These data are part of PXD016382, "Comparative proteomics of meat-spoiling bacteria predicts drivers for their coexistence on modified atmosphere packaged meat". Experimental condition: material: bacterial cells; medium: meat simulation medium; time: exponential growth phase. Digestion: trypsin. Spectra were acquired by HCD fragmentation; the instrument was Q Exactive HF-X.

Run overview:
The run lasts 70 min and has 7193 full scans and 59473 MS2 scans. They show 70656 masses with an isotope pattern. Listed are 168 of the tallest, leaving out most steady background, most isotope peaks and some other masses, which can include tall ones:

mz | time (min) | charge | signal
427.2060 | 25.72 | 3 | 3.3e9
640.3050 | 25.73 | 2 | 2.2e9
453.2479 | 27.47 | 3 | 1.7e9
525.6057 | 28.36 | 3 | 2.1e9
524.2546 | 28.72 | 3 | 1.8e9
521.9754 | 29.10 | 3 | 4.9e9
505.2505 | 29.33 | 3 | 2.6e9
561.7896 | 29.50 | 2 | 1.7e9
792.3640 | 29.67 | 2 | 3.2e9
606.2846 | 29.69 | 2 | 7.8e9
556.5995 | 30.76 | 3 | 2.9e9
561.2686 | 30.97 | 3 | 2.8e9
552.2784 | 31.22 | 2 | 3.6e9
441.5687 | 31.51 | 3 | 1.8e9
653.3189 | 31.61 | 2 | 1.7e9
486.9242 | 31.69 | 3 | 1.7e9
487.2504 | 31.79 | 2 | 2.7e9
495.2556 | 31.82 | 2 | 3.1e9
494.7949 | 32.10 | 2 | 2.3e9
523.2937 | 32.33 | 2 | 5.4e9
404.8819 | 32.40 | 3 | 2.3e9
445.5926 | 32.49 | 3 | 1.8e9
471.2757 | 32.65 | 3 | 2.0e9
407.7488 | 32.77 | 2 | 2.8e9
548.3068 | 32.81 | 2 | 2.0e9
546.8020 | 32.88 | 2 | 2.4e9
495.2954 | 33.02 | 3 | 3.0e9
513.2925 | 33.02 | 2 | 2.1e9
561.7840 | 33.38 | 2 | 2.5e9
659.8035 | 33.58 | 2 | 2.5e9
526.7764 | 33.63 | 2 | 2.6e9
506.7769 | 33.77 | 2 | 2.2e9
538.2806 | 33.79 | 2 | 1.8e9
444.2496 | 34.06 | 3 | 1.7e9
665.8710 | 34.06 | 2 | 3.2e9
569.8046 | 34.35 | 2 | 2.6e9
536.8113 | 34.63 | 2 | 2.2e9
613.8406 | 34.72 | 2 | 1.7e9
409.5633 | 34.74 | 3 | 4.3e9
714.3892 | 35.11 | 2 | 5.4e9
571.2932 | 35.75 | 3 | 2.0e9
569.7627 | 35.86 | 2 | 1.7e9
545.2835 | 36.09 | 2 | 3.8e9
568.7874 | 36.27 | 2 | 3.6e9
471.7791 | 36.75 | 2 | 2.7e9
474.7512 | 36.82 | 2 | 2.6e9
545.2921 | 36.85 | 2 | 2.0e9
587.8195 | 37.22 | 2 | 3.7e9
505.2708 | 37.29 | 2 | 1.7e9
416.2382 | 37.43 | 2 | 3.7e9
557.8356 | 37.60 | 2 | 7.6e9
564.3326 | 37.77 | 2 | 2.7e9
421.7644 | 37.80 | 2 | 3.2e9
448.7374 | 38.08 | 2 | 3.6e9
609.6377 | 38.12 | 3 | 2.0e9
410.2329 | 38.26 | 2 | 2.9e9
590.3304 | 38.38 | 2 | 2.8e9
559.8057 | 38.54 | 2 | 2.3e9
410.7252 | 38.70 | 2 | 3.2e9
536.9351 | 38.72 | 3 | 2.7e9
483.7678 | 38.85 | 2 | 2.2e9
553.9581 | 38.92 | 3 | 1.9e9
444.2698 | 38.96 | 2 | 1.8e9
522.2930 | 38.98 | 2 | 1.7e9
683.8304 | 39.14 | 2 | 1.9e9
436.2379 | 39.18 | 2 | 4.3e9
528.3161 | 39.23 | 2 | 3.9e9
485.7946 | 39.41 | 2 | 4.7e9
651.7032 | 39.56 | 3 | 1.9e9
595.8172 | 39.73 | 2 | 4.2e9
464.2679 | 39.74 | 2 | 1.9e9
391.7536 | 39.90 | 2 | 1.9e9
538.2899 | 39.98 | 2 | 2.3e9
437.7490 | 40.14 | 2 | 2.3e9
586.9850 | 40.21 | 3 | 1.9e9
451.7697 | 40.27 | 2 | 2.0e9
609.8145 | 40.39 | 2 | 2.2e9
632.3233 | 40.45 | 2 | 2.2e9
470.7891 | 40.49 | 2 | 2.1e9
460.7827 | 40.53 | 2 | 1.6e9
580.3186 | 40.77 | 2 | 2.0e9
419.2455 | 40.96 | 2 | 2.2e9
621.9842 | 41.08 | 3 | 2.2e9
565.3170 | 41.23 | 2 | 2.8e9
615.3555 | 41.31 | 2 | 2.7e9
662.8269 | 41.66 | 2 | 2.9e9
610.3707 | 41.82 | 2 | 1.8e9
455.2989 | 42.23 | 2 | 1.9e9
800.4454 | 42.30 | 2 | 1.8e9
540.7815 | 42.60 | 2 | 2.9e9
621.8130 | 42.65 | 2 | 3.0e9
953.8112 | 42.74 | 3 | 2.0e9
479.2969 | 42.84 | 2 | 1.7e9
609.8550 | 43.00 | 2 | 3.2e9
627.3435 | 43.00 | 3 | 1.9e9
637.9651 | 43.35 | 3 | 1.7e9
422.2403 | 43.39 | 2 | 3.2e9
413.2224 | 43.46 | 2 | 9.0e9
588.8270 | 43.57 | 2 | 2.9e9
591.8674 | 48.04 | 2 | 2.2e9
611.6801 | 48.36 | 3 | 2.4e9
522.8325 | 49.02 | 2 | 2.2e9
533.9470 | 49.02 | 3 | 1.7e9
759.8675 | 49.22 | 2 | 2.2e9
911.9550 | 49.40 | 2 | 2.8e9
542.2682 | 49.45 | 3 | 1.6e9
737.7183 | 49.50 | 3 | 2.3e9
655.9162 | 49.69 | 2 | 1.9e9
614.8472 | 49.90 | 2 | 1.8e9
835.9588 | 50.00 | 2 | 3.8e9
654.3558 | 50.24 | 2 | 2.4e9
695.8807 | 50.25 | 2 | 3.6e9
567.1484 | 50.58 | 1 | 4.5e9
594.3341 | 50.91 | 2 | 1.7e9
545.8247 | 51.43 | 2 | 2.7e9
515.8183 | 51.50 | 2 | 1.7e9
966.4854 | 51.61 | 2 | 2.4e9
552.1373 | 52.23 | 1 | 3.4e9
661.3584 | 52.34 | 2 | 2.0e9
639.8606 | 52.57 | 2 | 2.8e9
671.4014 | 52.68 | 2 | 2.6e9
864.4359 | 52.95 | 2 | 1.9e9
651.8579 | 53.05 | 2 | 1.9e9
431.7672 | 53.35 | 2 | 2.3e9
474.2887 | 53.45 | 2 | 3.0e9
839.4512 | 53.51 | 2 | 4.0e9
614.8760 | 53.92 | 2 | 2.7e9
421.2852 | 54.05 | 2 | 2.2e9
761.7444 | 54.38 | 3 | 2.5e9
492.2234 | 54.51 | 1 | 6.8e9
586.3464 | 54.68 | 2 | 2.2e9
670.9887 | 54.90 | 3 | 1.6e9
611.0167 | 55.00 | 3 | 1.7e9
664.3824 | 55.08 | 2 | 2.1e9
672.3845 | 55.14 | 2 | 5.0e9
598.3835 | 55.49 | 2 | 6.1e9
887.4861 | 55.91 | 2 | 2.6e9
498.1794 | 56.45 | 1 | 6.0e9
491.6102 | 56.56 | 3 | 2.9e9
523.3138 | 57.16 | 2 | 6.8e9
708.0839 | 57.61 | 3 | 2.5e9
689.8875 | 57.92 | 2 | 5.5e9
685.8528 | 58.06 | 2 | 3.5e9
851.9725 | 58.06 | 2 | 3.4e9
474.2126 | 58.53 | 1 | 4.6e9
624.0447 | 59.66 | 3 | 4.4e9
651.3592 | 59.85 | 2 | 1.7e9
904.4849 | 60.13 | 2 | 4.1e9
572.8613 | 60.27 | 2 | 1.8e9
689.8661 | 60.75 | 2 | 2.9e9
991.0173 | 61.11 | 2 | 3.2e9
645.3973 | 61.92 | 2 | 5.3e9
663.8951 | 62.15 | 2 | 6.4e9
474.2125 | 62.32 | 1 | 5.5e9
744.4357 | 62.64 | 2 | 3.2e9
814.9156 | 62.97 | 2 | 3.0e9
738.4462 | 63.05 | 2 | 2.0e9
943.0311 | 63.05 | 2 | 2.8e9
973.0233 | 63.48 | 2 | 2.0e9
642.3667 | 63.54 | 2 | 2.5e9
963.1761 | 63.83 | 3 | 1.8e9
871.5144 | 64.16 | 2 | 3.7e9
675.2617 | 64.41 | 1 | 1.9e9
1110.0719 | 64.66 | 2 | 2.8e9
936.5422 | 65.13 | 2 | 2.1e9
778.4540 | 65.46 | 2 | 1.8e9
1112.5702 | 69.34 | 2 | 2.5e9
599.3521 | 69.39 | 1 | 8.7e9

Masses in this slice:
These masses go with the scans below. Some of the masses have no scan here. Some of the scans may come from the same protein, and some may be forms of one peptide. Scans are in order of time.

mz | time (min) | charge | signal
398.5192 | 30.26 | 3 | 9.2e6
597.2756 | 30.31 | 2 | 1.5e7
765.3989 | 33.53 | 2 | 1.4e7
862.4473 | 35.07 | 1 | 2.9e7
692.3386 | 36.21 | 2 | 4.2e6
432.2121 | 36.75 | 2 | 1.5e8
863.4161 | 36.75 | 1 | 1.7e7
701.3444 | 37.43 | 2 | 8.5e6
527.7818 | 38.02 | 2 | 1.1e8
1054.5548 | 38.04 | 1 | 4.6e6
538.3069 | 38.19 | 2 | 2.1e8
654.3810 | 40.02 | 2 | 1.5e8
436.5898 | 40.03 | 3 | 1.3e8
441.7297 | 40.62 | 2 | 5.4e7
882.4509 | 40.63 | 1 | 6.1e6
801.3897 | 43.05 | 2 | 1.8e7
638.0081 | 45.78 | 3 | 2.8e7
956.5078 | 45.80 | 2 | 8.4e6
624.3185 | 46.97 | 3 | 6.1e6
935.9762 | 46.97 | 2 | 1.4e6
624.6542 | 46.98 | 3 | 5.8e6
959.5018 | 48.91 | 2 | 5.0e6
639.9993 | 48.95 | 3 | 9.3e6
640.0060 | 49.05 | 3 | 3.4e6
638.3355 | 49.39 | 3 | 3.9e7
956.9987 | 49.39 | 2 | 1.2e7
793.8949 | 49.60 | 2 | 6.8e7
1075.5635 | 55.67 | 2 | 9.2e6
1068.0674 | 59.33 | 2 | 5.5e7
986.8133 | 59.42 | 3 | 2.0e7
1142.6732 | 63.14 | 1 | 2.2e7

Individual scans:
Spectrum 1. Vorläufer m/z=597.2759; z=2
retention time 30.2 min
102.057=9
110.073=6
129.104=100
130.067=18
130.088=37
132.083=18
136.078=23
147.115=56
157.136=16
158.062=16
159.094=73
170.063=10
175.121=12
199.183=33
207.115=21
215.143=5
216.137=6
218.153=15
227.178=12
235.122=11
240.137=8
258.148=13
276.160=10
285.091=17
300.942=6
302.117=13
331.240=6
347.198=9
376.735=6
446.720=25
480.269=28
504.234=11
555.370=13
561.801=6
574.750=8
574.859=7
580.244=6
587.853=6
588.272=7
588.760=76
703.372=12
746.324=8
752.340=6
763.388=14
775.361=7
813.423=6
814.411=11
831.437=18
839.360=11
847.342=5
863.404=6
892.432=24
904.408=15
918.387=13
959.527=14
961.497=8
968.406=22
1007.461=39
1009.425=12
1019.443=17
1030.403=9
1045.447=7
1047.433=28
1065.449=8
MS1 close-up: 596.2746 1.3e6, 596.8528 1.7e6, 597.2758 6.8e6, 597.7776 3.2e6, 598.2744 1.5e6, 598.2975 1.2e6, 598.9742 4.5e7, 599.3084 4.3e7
Ions assigned: 129.104 y1-18, 588.760 parent-17^2, 159.094 W immonium, 147.115 y1, 1007.461 y8, 130.088 y1-17, 1047.433 b8, 446.720 y7^2, 892.432 y7, 1019.443 a8, 763.388 y6, 918.387 b7, 258.148 y2-18, 302.117 b2, 504.234 y8^2, 276.160 y2, 102.057 E immonium, 347.198 y3, 1030.403 b8-17, 588.272 parent-18^2
Match: WDEMREAEK
Estimated confidence: high
Protein: Peptide ABC transporter substrate-binding protein (MX635_07645, A0AAW8R9B1)

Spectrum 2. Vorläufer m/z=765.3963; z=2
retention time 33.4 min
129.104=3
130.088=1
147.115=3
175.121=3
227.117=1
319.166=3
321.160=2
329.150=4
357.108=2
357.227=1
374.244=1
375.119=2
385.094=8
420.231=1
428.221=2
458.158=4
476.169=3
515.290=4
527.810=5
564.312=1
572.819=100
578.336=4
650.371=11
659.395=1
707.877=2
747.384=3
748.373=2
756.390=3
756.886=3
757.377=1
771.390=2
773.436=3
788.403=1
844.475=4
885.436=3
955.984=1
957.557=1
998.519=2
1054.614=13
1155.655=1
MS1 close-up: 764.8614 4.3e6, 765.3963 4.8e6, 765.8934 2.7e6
Ions assigned: 1054.614 y9, 527.810 y9^2, 578.336 y10^2, 458.158 b5-18, 844.475 y7, 476.169 b5, 147.115 y1, 756.886 parent-18^2 M+1, 129.104 y1-18, 756.390 parent-18^2, 773.436 y6, 707.877 y13^2, 428.221 LANE internal, 357.108 b4-18, 375.119 b4, 130.088 y1-17, 957.557 y8, 1155.655 y10, 659.395 y5
Match: N(+0.98)GSDTPLANENIRK
Estimated confidence: high
Protein: Peptide ABC transporter substrate-binding protein (MX635_07645, A0AAW8R9B1)

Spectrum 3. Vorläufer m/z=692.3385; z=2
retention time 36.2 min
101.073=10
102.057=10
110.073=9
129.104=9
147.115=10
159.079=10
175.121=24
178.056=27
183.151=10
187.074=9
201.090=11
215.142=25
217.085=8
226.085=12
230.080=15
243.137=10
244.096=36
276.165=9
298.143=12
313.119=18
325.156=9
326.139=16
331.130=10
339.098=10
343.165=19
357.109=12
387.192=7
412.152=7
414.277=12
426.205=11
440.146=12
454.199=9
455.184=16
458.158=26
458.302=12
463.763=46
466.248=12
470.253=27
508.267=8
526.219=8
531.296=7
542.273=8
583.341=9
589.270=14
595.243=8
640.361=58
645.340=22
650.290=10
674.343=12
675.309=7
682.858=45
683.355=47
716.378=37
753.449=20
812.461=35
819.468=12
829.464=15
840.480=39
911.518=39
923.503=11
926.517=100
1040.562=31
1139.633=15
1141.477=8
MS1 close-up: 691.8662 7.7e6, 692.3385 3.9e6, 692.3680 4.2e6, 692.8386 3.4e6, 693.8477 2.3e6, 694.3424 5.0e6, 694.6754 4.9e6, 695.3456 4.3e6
Ions assigned: 926.517 y8, 463.763 y8^2, 716.378 y6, 458.158 b5, 175.121 y1, 645.340 y5, 829.464 y7, 440.146 b5-18, 357.109 b4, 339.098 b4-18, 650.290 b7-18, 102.057 E immonium, 531.296 y4
Match: N(-17.03)GSDTPLANENIR
Estimated confidence: medium
Protein: Peptide ABC transporter substrate-binding protein (MX635_07645, A0AAW8R9B1), if the peptide is right

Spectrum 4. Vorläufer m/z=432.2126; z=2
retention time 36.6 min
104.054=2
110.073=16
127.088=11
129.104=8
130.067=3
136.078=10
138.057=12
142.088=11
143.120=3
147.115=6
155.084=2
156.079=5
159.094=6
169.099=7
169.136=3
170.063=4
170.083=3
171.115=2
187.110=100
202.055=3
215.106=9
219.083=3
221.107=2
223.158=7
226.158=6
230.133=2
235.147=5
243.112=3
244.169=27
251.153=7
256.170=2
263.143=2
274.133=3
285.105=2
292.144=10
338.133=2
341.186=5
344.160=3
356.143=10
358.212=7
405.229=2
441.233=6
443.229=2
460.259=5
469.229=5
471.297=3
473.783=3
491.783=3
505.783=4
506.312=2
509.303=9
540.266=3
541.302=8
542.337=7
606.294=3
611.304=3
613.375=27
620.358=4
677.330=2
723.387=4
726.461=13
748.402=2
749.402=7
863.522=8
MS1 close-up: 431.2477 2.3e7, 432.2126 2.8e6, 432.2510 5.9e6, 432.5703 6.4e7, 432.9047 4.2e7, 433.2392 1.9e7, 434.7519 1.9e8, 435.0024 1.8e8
Ions assigned: 110.073 H immonium, 136.078 Y immonium, 159.094 W immonium, 156.079 y1, 344.160 y3, 243.112 y2, 606.294 y5, 230.133 a2, 443.229 y4, 677.330 y6
Match: WAYVTSH
Estimated confidence: fairly high
Protein: Peptide ABC transporter substrate-binding protein (MX635_07645, A0AAW8R9B1)
Likely co-fragmented peptide: DVAM(+15.99)HIAAINPK/3 at m/z 432.57, with 147.115 y1, 215.106 b2, 244.169 y2, 358.212 y3, 471.297 y4, 542.337 y5, 613.375 y6, 726.461 y7, 863.522 y8

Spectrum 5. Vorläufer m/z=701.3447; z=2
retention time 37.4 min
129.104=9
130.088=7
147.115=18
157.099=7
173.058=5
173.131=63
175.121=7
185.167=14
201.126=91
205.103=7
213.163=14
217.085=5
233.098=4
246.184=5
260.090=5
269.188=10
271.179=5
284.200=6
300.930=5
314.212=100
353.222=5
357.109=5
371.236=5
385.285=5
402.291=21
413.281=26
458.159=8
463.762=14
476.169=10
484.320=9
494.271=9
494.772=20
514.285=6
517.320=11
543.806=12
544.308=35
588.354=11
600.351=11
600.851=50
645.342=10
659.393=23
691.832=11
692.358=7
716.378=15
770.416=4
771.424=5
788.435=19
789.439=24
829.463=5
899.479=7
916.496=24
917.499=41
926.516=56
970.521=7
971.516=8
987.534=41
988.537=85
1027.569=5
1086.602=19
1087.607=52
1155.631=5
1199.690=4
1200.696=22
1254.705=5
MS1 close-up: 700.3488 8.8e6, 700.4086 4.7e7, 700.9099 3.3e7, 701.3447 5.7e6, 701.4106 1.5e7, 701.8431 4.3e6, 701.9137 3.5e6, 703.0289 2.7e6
Against scan 2, this peptide measures about 128.10 Da lighter. Shared peaks include scan 2's b5. Shifted by that mass, divided by the ion's charge: scan 2's y6 to 645.342 (y5 here), y7 to 716.378 (y6 here), y8 to 829.463 (y7 here), y9 to 926.516 (y8 here), y9^2 to 463.762 (y8^2 here).
Ions assigned: 926.516 y8, 716.378 y6, 463.762 y8^2, 645.342 y5, 476.169 b5, 458.159 b5-18, 175.121 y1, 514.285 y9^2, 357.109 b4-18, 1027.569 y9, 173.058 b2, 260.090 b3, 271.179 y2-17, 829.463 y7
Match: N(+0.98)GSDTPLANENIR
Estimated confidence: fairly high
Protein: Peptide ABC transporter substrate-binding protein (MX635_07645, A0AAW8R9B1)

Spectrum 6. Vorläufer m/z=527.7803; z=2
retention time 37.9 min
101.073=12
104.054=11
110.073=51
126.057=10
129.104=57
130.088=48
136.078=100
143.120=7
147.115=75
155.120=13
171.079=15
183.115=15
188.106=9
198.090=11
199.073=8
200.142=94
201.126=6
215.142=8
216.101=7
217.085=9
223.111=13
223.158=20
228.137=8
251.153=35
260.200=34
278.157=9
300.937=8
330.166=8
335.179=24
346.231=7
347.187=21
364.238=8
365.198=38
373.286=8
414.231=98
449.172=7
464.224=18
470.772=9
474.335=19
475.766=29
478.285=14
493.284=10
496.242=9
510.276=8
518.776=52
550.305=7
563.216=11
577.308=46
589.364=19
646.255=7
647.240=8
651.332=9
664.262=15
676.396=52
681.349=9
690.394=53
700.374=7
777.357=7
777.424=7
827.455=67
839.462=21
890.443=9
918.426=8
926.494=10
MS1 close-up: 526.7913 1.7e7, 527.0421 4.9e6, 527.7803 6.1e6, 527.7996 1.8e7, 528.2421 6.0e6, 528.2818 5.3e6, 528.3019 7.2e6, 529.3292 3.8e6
Ions assigned: 136.078 Y immonium, 147.115 y1, 129.104 y1-18, 676.396 y6, 518.776 parent-18^2, 130.088 y1-17, 260.200 y2, 839.462 y7, 589.364 y5, 474.335 y4, 664.262 b6-18, 101.073 a1, 563.216 b5-18, 198.090 b2-18, 926.494 y8, 890.443 b8-18, 188.106 a2, 199.073 b2-17, 373.286 y3, 216.101 b2, 449.172 b4-17, 777.357 b7-18
Match: QSYSDTILK
Estimated confidence: high
Protein: Peptide ABC transporter substrate-binding protein (MX635_07645, A0AAW8R9B1)
Likely co-fragmented peptide: NIHIIEGMK/2 at m/z 527.80, with 228.137 b2, 278.157 y2, 335.179 y3, 365.198 b3, 464.224 y4, 478.285 b4, 577.308 y5, 690.394 y6, 827.455 y7

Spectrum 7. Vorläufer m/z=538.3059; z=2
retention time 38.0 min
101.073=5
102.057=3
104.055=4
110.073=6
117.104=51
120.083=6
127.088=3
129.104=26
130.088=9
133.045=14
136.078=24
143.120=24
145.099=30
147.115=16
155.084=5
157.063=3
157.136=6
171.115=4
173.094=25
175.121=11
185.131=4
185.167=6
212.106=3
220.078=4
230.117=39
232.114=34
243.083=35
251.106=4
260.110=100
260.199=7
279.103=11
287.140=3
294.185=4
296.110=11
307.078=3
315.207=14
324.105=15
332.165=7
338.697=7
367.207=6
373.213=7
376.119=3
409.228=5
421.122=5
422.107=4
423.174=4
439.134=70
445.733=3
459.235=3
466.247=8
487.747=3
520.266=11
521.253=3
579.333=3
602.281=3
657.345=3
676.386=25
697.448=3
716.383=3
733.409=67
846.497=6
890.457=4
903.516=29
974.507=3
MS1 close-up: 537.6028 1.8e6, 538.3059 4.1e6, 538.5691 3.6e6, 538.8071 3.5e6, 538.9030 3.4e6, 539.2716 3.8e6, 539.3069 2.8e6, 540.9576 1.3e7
Ions assigned: 733.409 y6, 230.117 b3, 145.099 a2, 903.516 y8, 676.386 y5, 173.094 b2, 136.078 Y immonium, 175.121 y1, 466.247 y3, 338.697 y5^2, 367.207 y6^2, 846.497 y7, 101.073 Q immonium, 155.084 b2-18, 579.333 y4, 212.106 b3-18, 716.383 y6-17
Match: TAGIGPIYQR
Estimated confidence: high
Protein: Peptide ABC transporter substrate-binding protein (MX635_07645, A0AAW8R9B1)

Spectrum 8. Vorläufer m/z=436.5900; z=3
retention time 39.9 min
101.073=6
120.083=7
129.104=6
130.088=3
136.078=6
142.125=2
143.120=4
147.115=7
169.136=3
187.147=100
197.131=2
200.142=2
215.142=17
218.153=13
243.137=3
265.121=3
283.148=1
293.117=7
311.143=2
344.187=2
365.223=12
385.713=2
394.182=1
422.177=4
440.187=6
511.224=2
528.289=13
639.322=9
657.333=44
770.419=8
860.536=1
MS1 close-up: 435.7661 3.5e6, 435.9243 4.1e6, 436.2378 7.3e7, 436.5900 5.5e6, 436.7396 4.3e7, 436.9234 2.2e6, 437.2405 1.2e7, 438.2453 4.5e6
Ions assigned: 365.223 y6-18^2, 147.115 y1, 120.083 F immonium, 136.078 Y immonium, 130.088 y1-17, 197.131 y3^2, 860.536 y7
Match: YNAVLEKPFVK
Estimated confidence: fairly high
Protein: Peptide ABC transporter substrate-binding protein (MX635_07645, A0AAW8R9B1)

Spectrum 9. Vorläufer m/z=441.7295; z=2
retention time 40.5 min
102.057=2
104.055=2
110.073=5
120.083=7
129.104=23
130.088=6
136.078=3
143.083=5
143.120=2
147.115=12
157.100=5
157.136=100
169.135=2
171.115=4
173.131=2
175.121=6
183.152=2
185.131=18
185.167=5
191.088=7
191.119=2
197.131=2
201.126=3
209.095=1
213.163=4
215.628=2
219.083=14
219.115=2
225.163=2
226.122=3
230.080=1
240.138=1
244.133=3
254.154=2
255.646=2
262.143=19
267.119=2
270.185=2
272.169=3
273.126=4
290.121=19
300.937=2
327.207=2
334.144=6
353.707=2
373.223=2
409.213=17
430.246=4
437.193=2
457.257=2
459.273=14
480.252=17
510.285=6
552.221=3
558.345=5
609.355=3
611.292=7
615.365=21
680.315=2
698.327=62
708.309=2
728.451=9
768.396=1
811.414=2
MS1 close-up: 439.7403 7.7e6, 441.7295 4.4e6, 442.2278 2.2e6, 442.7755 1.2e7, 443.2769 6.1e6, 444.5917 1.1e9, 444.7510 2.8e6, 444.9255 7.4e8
Ions assigned: 157.136 a2, 698.327 y6, 129.104 y1-18, 262.143 y2, 290.121 SMA internal, 185.131 b2, 409.213 y3, 480.252 y4, 219.083 SM internal, 147.115 y1, 611.292 y5, 120.083 F immonium, 191.088 SM-28 internal, 130.088 y1-17, 334.144 AFD internal, 201.126 IS internal, 244.133 y2-18, 191.119 AF-28 internal, 219.115 AF internal, 680.315 y6-18, 811.414 y7, 437.193 SMAF internal, 173.131 IS-28 internal, 254.154 b3-18, 104.055 M immonium
Match: AISMAFDK
Estimated confidence: fairly high
Protein: Peptide ABC transporter substrate-binding protein (MX635_07645, A0AAW8R9B1)

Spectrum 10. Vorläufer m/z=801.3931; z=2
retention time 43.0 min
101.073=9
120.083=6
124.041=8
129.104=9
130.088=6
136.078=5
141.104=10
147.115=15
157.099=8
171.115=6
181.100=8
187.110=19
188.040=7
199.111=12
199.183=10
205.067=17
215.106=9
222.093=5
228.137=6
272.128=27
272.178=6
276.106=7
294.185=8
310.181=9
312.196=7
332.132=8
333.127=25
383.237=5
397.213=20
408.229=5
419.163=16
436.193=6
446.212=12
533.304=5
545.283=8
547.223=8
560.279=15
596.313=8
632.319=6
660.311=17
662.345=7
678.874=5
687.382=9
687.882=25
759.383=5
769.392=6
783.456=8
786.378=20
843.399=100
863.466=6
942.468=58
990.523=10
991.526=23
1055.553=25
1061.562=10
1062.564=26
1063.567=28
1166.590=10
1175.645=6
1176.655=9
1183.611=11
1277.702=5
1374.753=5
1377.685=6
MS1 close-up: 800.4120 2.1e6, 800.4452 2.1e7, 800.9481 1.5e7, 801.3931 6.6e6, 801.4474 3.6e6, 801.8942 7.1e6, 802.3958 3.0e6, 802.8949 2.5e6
Ions assigned: 843.399 y7, 942.468 y8, 272.128 b3, 333.127 GM(+15.99)Q internal, 1055.553 y9, 786.378 y6, 397.213 y3, 187.110 a2, 205.067 GM(+15.99) internal, 660.311 b6, 419.163 b4, 560.279 y4, 147.115 y1, 446.212 GM(+15.99)QL internal, 1183.611 y10, 1166.590 y10-17, 101.073 Q immonium, 215.106 b2, 310.181 y2, 129.104 y1-18, 547.223 b5, 596.313 b6-64, 276.106 M(+15.99)Q internal, 632.319 a6, 769.392 parent-64^2, 130.088 y1-17, 759.383 b7, 136.078 Y immonium
Match: DVGM(+15.99)QLVGPEYSYK
Estimated confidence: high
Protein: Peptide ABC transporter substrate-binding protein (MX635_07645, A0AAW8R9B1)
Likely co-fragmented peptide: VGAPTIAGATVEGTVEK/2 at m/z 800.44, with 157.099 b2, 228.137 b3, 533.304 y5, 662.345 y6, 990.523 y10, 1061.562 y11

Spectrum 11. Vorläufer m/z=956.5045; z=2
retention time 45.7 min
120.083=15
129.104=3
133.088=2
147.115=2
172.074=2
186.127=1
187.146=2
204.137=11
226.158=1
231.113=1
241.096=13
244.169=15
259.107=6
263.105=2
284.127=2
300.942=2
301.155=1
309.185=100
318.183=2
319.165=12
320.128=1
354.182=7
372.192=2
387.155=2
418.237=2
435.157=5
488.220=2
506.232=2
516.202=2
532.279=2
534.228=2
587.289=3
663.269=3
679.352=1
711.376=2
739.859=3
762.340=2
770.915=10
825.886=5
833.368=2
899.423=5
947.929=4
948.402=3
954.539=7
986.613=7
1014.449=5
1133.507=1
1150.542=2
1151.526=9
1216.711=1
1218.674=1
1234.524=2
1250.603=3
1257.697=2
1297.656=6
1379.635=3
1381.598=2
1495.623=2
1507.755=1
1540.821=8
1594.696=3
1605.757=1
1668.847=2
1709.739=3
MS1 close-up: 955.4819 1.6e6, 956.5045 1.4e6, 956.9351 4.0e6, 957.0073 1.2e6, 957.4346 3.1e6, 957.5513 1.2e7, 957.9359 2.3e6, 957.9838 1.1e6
Ions assigned: 120.083 F immonium, 244.169 y2, 241.096 b3-18, 770.915 y15^2, 1540.821 y15, 954.539 y9, 354.182 b4-18, 259.107 b3, 129.104 y1-18, 587.289 PADGFV internal, 1257.697 y12, 172.074 b2, 488.220 PADGF internal, 1668.847 b17, 284.127 PAD internal, 147.115 y1, 372.192 b4, 231.113 a3, 226.158 y2-18
Match: NGSIPADGFVPEGLAKDPK
Estimated confidence: fairly high
Protein: Peptide ABC transporter substrate-binding protein (MX635_07645, A0AAW8R9B1)
Likely co-fragmented peptide: FDGDVEVHDGYFNVNGK/2 at m/z 956.44, with 204.137 y2, 263.105 b2, 318.183 y3, 320.128 b3, 435.157 b4, 534.228 b5, 663.269 b6, 762.340 b7, 1150.542 y10, 1234.524 b11, 1495.623 b13, 1594.696 b14

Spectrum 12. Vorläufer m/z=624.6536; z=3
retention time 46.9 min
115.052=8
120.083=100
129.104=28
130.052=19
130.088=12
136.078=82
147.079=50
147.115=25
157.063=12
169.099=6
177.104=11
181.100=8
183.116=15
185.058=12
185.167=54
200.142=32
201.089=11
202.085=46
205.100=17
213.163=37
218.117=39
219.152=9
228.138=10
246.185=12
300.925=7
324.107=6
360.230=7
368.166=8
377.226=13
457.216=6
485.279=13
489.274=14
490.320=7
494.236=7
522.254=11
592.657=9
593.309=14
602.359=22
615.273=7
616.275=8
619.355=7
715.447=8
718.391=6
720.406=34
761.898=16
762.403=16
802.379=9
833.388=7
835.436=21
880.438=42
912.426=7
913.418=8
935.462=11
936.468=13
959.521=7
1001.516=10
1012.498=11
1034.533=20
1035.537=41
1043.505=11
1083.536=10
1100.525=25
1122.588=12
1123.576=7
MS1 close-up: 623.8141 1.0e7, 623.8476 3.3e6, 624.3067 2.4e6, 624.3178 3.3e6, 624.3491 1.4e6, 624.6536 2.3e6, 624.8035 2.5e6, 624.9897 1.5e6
Ions assigned: 120.083 F immonium, 136.078 Y immonium, 202.085 b2, 129.104 y1-18, 147.115 y1, 602.359 y5, 835.436 y14^2, 762.403 y13^2 M+1, 761.898 y13^2, 489.274 y4, 246.185 y2, 130.088 y1-17, 1122.588 y9, 185.058 b2-17, 715.447 y6, 959.521 y8, 912.426 b8, 360.230 y3, 718.391 y12^2
Match: SNFSNAKYDELLENVK selected as M+1
Estimated confidence: high
Protein: Peptide ABC transporter substrate-binding protein (MX635_07645, A0AAW8R9B1)

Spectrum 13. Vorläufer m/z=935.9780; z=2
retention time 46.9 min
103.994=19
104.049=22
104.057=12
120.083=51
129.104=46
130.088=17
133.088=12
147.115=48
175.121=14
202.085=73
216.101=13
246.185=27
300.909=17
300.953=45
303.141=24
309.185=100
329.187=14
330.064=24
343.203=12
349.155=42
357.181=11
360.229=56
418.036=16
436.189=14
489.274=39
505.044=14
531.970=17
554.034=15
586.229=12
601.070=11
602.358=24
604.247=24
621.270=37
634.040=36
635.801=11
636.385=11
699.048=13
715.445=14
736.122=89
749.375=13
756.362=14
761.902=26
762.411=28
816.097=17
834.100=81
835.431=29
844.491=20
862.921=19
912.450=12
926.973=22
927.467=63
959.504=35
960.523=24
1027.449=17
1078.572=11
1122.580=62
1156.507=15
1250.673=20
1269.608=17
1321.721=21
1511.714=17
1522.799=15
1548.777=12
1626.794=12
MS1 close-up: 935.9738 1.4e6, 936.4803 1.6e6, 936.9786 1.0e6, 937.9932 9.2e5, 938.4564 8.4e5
Ions assigned: 202.085 b2, 927.467 parent-17^2, 1122.580 y9, 360.229 y3, 120.083 F immonium, 147.115 y1, 129.104 y1-18, 349.155 b3, 489.274 y4, 621.270 b6, 835.431 y14^2, 246.185 y2, 761.902 y13^2, 604.247 b6-17, 602.358 y5, 926.973 parent-18^2, 1321.721 y11, 1250.673 y10, 844.491 y7, 862.921 b15^2, 130.088 y1-17, 1511.714 b13, 1522.799 y13, 1156.507 b10, 715.445 y6, 756.362 b13^2, 436.189 b4, 749.375 b7, 343.203 y3-17, 357.181 LEN internal
Match: SNFSNAKYDELLENVK
Estimated confidence: high
Protein: Peptide ABC transporter substrate-binding protein (MX635_07645, A0AAW8R9B1)

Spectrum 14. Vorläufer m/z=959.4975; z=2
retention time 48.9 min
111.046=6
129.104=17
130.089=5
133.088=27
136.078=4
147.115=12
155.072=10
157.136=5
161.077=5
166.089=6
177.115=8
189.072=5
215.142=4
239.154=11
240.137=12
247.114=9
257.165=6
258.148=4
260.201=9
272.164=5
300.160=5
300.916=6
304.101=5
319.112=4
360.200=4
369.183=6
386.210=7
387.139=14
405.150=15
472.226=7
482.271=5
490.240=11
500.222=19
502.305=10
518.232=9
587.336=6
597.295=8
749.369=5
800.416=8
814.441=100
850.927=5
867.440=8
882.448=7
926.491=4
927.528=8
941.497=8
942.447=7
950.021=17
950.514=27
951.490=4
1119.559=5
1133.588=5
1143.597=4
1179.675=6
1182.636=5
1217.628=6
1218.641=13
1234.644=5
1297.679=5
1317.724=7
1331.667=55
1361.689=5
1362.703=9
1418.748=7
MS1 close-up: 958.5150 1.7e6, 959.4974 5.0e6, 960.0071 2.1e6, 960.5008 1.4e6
Compared with scan 6, the neutral mass is about 863.43 Da heavier. The peaks in common include scan 6's y1, y2 and y8.
Ions assigned: 129.104 y1-18, 147.115 y1, 260.201 y2, 867.440 y15^2, 272.164 b3, 157.136 a2, 130.089 y1-17, 1297.679 y11, 926.491 y8, 136.078 Y immonium
Match: AISMAFDKQSYSDTILK
Estimated confidence: fairly high
Protein: Peptide ABC transporter substrate-binding protein (MX635_07645, A0AAW8R9B1)

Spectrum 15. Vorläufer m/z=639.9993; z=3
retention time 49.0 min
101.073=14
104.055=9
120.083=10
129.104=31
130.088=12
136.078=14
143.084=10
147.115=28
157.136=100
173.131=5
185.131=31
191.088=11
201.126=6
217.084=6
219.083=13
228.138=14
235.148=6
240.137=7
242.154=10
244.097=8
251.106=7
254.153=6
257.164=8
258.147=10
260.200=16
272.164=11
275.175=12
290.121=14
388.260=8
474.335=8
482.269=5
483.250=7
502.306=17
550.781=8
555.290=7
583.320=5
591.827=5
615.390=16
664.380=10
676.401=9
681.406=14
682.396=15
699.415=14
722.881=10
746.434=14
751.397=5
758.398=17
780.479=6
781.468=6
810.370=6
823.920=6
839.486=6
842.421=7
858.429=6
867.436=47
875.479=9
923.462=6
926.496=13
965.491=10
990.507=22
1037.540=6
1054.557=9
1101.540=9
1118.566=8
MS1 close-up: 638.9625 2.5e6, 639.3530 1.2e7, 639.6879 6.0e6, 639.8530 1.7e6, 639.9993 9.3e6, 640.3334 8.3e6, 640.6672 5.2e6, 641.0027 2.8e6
The same neutral mass as scan 14, in a different charge state and at about the same time. Recurring here: that scan's b3, y1, y2, y8 and y15^2.
Ions assigned: 157.136 a2, 867.436 y15^2, 129.104 y1-18, 185.131 b2, 147.115 y1, 758.398 y13^2, 260.200 y2, 136.078 Y immonium, 101.073 Q immonium, 290.121 SMA internal, 219.083 SM internal, 926.496 y8, 130.088 y1-17, 272.164 b3, 191.088 SM-28 internal, 722.881 y12^2, 120.083 F immonium, 104.055 M immonium, 676.401 y6, 1054.557 y9, 474.335 y4, 251.106 SY internal, 858.429 y15-18^2, 217.084 DT internal, 254.153 b3-18, 823.920 y14^2, 201.126 IS internal, 583.320 y10-17^2, 173.131 IS-28 internal, 591.827 y10^2
Match: AISMAFDKQSYSDTILK
Estimated confidence: high
Protein: Peptide ABC transporter substrate-binding protein (MX635_07645, A0AAW8R9B1)
Likely co-fragmented peptide: QKELTVVQDEMLNIQK/3 at m/z 639.35, with 257.164 b2, 275.175 y2, 388.260 y3, 502.306 y4, 615.390 y5, 699.415 b6, 746.434 y6, 875.479 y7, 990.507 y8, 1118.566 y9

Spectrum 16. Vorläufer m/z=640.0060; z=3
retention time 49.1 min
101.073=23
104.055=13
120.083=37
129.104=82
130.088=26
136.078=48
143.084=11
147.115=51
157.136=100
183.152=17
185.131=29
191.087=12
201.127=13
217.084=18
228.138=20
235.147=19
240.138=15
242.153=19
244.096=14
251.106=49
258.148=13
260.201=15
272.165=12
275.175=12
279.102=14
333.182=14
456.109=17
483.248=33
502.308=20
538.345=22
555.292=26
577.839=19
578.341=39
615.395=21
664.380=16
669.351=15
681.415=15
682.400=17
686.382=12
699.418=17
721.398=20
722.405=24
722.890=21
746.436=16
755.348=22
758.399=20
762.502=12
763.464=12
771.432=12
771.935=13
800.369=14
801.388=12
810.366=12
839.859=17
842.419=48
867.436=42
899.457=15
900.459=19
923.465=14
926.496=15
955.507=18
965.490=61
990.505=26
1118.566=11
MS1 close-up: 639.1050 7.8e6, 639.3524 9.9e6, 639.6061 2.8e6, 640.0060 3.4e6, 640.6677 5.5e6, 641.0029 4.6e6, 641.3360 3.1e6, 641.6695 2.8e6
Same neutral mass as scan 14, in a different charge state and at about the same time. Shared peaks include that scan's b3, y1, y2, y8 and y15^2.
Ions assigned: 157.136 a2, 129.104 y1-18, 147.115 y1, 136.078 Y immonium, 867.436 y15^2, 120.083 F immonium, 185.131 b2, 130.088 y1-17, 101.073 Q immonium, 758.399 y13^2, 926.496 y8, 260.201 y2, 104.055 M immonium, 272.165 b3
Match: AISMAFDKQSYSDTILK
Estimated confidence: fairly high
Protein: Peptide ABC transporter substrate-binding protein (MX635_07645, A0AAW8R9B1)
Likely co-fragmented peptide: QKELTVVQDEMLNIQK/3 at m/z 639.35, with 275.175 y2, 502.308 y4, 615.395 y5, 699.418 b6, 746.436 y6, 990.505 y8, 1118.566 y9

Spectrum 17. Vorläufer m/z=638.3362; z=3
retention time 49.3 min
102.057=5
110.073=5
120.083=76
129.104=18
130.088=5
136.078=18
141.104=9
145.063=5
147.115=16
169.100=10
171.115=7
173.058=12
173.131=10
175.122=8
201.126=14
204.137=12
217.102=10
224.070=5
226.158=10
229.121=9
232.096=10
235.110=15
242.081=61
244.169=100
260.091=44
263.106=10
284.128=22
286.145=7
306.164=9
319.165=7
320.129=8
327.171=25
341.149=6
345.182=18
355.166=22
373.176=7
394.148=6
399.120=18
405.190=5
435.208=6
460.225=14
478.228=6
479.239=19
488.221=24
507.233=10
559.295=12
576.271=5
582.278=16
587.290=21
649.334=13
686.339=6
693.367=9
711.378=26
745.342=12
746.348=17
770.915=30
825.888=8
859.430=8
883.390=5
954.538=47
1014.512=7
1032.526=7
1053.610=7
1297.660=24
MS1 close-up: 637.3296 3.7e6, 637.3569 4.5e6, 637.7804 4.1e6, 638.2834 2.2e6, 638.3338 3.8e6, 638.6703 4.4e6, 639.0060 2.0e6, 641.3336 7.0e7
Against scan 11, the neutral mass is about 0.99 Da heavier. The peaks in common include that scan's y1, y2, y9 and y15^2. Shifted by that mass: that scan's b4 to 373.176.
Ions assigned: 244.169 y2, 120.083 F immonium, 242.081 b3-18, 954.538 y9, 260.091 b3, 770.915 y15^2, 488.221 PADGF internal, 284.128 PAD internal, 355.166 b4-18, 587.290 PADGFV internal, 129.104 y1-18, 345.182 a4, 147.115 y1, 201.126 SI internal, 173.058 b2, 226.158 y2-18, 169.100 PA internal, 173.131 SI-28 internal, 232.096 a3, 141.104 PA-28 internal, 320.129 DGF internal, 1053.610 y10, 373.176 b4, 171.115 GL internal, 341.149 PADG internal, 102.057 E immonium, 145.063 a2, 130.088 y1-17
Match: N(+0.98)GSIPADGFVPEGLAKDPK
Estimated confidence: fairly high
Protein: Peptide ABC transporter substrate-binding protein (MX635_07645, A0AAW8R9B1)

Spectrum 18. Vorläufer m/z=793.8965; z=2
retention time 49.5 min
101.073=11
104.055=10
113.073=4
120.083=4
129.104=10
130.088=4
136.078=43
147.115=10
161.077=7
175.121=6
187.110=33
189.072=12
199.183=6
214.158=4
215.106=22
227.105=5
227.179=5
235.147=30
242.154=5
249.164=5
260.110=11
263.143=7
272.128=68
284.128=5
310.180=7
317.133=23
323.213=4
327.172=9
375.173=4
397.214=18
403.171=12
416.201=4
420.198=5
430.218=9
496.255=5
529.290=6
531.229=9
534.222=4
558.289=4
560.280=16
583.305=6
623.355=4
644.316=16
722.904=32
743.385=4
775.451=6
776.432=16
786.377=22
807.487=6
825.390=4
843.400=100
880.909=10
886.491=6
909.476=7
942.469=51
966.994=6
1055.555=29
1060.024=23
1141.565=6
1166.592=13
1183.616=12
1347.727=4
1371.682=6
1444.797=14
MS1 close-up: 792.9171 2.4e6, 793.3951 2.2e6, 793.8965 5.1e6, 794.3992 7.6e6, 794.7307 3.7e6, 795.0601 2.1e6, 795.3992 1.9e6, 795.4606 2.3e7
Ions assigned: 843.400 y7, 272.128 b3, 942.469 y8, 136.078 Y immonium, 187.110 a2, 1055.555 y9, 317.133 GMQ internal, 215.106 b2, 786.377 y6, 397.214 y3, 560.280 y4, 644.316 b6, 1166.592 y10-17, 189.072 GM internal, 1183.616 y10, 403.171 b4, 101.073 Q immonium, 260.110 MQ internal, 104.055 M immonium, 129.104 y1-18, 147.115 y1, 430.218 GMQL internal, 531.229 b5, 161.077 GM-28 internal, 310.180 y2, 583.305 y10-18^2, 1371.682 y12, 284.128 GPE internal, 227.105 PE internal, 242.154 QL internal, 214.158 QL-28 internal, 130.088 y1-17, 743.385 b7, 825.390 y7-18, 416.201 VGMQ internal, 375.173 a4
Match: DVGMQLVGPEYSYK selected as M+1
Estimated confidence: high
Protein: Peptide ABC transporter substrate-binding protein (MX635_07645, A0AAW8R9B1)

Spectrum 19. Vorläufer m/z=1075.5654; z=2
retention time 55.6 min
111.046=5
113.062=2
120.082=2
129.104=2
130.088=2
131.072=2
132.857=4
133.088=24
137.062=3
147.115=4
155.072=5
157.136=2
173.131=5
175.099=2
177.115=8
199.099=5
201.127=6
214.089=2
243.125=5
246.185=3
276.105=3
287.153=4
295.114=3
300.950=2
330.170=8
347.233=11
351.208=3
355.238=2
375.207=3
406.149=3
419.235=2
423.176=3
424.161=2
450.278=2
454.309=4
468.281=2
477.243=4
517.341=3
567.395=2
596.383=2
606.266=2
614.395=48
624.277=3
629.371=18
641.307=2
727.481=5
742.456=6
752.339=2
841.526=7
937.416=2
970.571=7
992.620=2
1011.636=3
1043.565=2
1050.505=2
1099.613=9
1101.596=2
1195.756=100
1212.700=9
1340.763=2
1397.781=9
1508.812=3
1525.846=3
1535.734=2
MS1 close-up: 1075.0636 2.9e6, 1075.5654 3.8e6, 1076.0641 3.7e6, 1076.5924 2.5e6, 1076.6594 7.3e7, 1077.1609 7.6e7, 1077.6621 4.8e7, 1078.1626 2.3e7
Ions assigned: 614.395 y6, 347.233 y3, 1397.781 y13, 1099.613 y10, 1212.700 y11, 330.170 b3, 841.526 y8, 970.571 y9, 201.127 b2, 173.131 a2, 727.481 y7, 147.115 y1, 477.243 b4, 246.185 y2, 1525.846 y14, 406.149 EFM(+15.99)-18 internal, 423.176 FM(+15.99)Q internal, 276.105 M(+15.99)Q internal, 517.341 y5, 1508.812 y14-17, 295.114 FM(+15.99) internal, 624.277 b5, 1340.763 y12, 1535.734 b13, 606.266 b5-18, 1050.505 b9, 596.383 y6-18, 424.161 EFM(+15.99) internal, 937.416 b8, 129.104 y1-18, 752.339 b6, 120.082 F immonium, 130.088 y1-17
Match: SLEFM(+15.99)QGQLEENLPGLTVK selected as M+1
Estimated confidence: high
Protein: Peptide ABC transporter substrate-binding protein (MX635_07645, A0AAW8R9B1)

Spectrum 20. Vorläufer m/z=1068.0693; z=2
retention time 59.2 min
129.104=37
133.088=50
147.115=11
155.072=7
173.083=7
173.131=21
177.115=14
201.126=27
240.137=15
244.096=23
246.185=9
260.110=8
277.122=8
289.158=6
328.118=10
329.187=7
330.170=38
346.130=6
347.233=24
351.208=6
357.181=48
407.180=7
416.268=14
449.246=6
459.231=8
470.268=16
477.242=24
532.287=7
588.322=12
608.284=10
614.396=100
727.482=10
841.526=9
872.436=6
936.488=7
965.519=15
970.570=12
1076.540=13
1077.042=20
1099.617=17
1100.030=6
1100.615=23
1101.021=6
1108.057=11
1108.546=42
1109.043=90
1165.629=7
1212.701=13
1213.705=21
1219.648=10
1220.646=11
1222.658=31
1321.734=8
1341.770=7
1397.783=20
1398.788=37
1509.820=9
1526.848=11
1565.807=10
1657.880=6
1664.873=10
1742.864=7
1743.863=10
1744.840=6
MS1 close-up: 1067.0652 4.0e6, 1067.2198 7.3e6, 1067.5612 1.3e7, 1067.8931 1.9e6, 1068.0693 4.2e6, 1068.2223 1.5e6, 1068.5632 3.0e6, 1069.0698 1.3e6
Ions assigned: 614.396 y6, 357.181 ENL internal, 330.170 b3, 1398.788 y13 M+1, 129.104 y1-18, 201.126 b2, 477.242 b4, 347.233 y3, 1100.615 y10 M+1, 1213.705 y11 M+1, 173.131 a2, 1397.783 y13, 1099.617 y10, 1212.701 y11, 970.570 y9, 147.115 y1, 727.482 y7, 608.284 b5, 841.526 y8, 246.185 y2, 459.231 b4-18, 407.180 FMQ internal, 449.246 a4
Match: SLEFMQGQLEENLPGLTVK selected as M+2
Estimated confidence: medium
Runners-up: SLEFMQGQ(+0.98)LEENLPGLTVK selected as M+1 (very low); SLEFMQ(+0.98)GQLEENLPGLTVK selected as M+1 (very low)
Protein: Peptide ABC transporter substrate-binding protein (MX635_07645, A0AAW8R9B1)

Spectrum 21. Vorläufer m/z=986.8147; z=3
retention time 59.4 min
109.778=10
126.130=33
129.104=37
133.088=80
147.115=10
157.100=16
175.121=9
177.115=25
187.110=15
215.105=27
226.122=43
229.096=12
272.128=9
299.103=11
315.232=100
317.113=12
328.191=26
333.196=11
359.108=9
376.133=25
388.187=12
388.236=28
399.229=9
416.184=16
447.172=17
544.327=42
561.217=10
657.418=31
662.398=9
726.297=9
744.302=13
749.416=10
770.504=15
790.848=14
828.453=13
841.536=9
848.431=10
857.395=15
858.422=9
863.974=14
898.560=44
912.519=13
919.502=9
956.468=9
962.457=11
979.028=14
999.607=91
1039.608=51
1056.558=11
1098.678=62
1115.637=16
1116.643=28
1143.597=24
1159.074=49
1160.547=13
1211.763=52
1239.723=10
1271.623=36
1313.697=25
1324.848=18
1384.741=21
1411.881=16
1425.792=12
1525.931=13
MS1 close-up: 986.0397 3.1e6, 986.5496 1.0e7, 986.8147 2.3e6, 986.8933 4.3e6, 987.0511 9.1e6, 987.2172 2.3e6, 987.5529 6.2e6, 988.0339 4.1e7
Ions assigned: -
Match: no reliable match

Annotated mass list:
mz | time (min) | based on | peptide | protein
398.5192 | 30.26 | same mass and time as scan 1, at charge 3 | WDEMREAEK | Peptide ABC transporter substrate-binding protein (A0AAW8R9B1)
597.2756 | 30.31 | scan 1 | WDEMREAEK | Peptide ABC transporter substrate-binding protein (A0AAW8R9B1)
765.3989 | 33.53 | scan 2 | N(+0.98)GSDTPLANENIRK | Peptide ABC transporter substrate-binding protein (A0AAW8R9B1)
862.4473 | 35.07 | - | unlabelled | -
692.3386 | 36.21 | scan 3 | N(-17.03)GSDTPLANENIR (uncertain) | Peptide ABC transporter substrate-binding protein (A0AAW8R9B1), if the peptide is right
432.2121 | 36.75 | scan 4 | WAYVTSH | Peptide ABC transporter substrate-binding protein (A0AAW8R9B1)
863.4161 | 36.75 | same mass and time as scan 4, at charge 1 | WAYVTSH | Peptide ABC transporter substrate-binding protein (A0AAW8R9B1)
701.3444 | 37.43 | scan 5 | N(+0.98)GSDTPLANENIR | Peptide ABC transporter substrate-binding protein (A0AAW8R9B1)
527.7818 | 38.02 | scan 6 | QSYSDTILK | Peptide ABC transporter substrate-binding protein (A0AAW8R9B1)
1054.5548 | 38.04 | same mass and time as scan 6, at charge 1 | QSYSDTILK | Peptide ABC transporter substrate-binding protein (A0AAW8R9B1)
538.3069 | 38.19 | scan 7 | TAGIGPIYQR | Peptide ABC transporter substrate-binding protein (A0AAW8R9B1)
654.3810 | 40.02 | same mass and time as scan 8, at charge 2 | YNAVLEKPFVK | Peptide ABC transporter substrate-binding protein (A0AAW8R9B1)
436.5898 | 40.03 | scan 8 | YNAVLEKPFVK | Peptide ABC transporter substrate-binding protein (A0AAW8R9B1)
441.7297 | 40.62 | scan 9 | AISMAFDK | Peptide ABC transporter substrate-binding protein (A0AAW8R9B1)
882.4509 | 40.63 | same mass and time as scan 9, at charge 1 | AISMAFDK | Peptide ABC transporter substrate-binding protein (A0AAW8R9B1)
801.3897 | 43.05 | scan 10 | DVGM(+15.99)QLVGPEYSYK | Peptide ABC transporter substrate-binding protein (A0AAW8R9B1)
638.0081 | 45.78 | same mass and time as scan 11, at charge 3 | NGSIPADGFVPEGLAKDPK | Peptide ABC transporter substrate-binding protein (A0AAW8R9B1)
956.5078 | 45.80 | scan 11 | NGSIPADGFVPEGLAKDPK | Peptide ABC transporter substrate-binding protein (A0AAW8R9B1)
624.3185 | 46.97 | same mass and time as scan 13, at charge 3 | SNFSNAKYDELLENVK | Peptide ABC transporter substrate-binding protein (A0AAW8R9B1)
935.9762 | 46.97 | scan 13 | SNFSNAKYDELLENVK | Peptide ABC transporter substrate-binding protein (A0AAW8R9B1)
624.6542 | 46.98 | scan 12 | SNFSNAKYDELLENVK selected as M+1 | Peptide ABC transporter substrate-binding protein (A0AAW8R9B1)
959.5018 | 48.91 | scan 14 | AISMAFDKQSYSDTILK | Peptide ABC transporter substrate-binding protein (A0AAW8R9B1)
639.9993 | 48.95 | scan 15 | AISMAFDKQSYSDTILK | Peptide ABC transporter substrate-binding protein (A0AAW8R9B1)
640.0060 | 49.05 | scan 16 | AISMAFDKQSYSDTILK | Peptide ABC transporter substrate-binding protein (A0AAW8R9B1)
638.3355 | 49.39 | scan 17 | N(+0.98)GSIPADGFVPEGLAKDPK | Peptide ABC transporter substrate-binding protein (A0AAW8R9B1)
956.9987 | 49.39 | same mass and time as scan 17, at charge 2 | N(+0.98)GSIPADGFVPEGLAKDPK | Peptide ABC transporter substrate-binding protein (A0AAW8R9B1)
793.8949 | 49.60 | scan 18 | DVGMQLVGPEYSYK selected as M+1 | Peptide ABC transporter substrate-binding protein (A0AAW8R9B1)
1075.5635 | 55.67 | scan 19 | SLEFM(+15.99)QGQLEENLPGLTVK selected as M+1 | Peptide ABC transporter substrate-binding protein (A0AAW8R9B1)
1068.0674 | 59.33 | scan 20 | SLEFMQGQLEENLPGLTVK selected as M+2 (uncertain) | Peptide ABC transporter substrate-binding protein (A0AAW8R9B1)
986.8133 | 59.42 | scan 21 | unlabelled | -
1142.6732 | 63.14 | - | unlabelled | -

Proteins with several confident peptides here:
- Scans 1, 2, 4, 5, 6, 7, 8, 9, 10, 11, 12, 13, 14, 15, 16, 17, 18, 19 and 20: 13 peptides of Peptide ABC transporter substrate-binding protein (MX635_07645, A0AAW8R9B1). These scans cover residues 313-362, 413-431, 479-494, 505-513 and 518-559 of its 559 residues. Scan 3 may belong here too.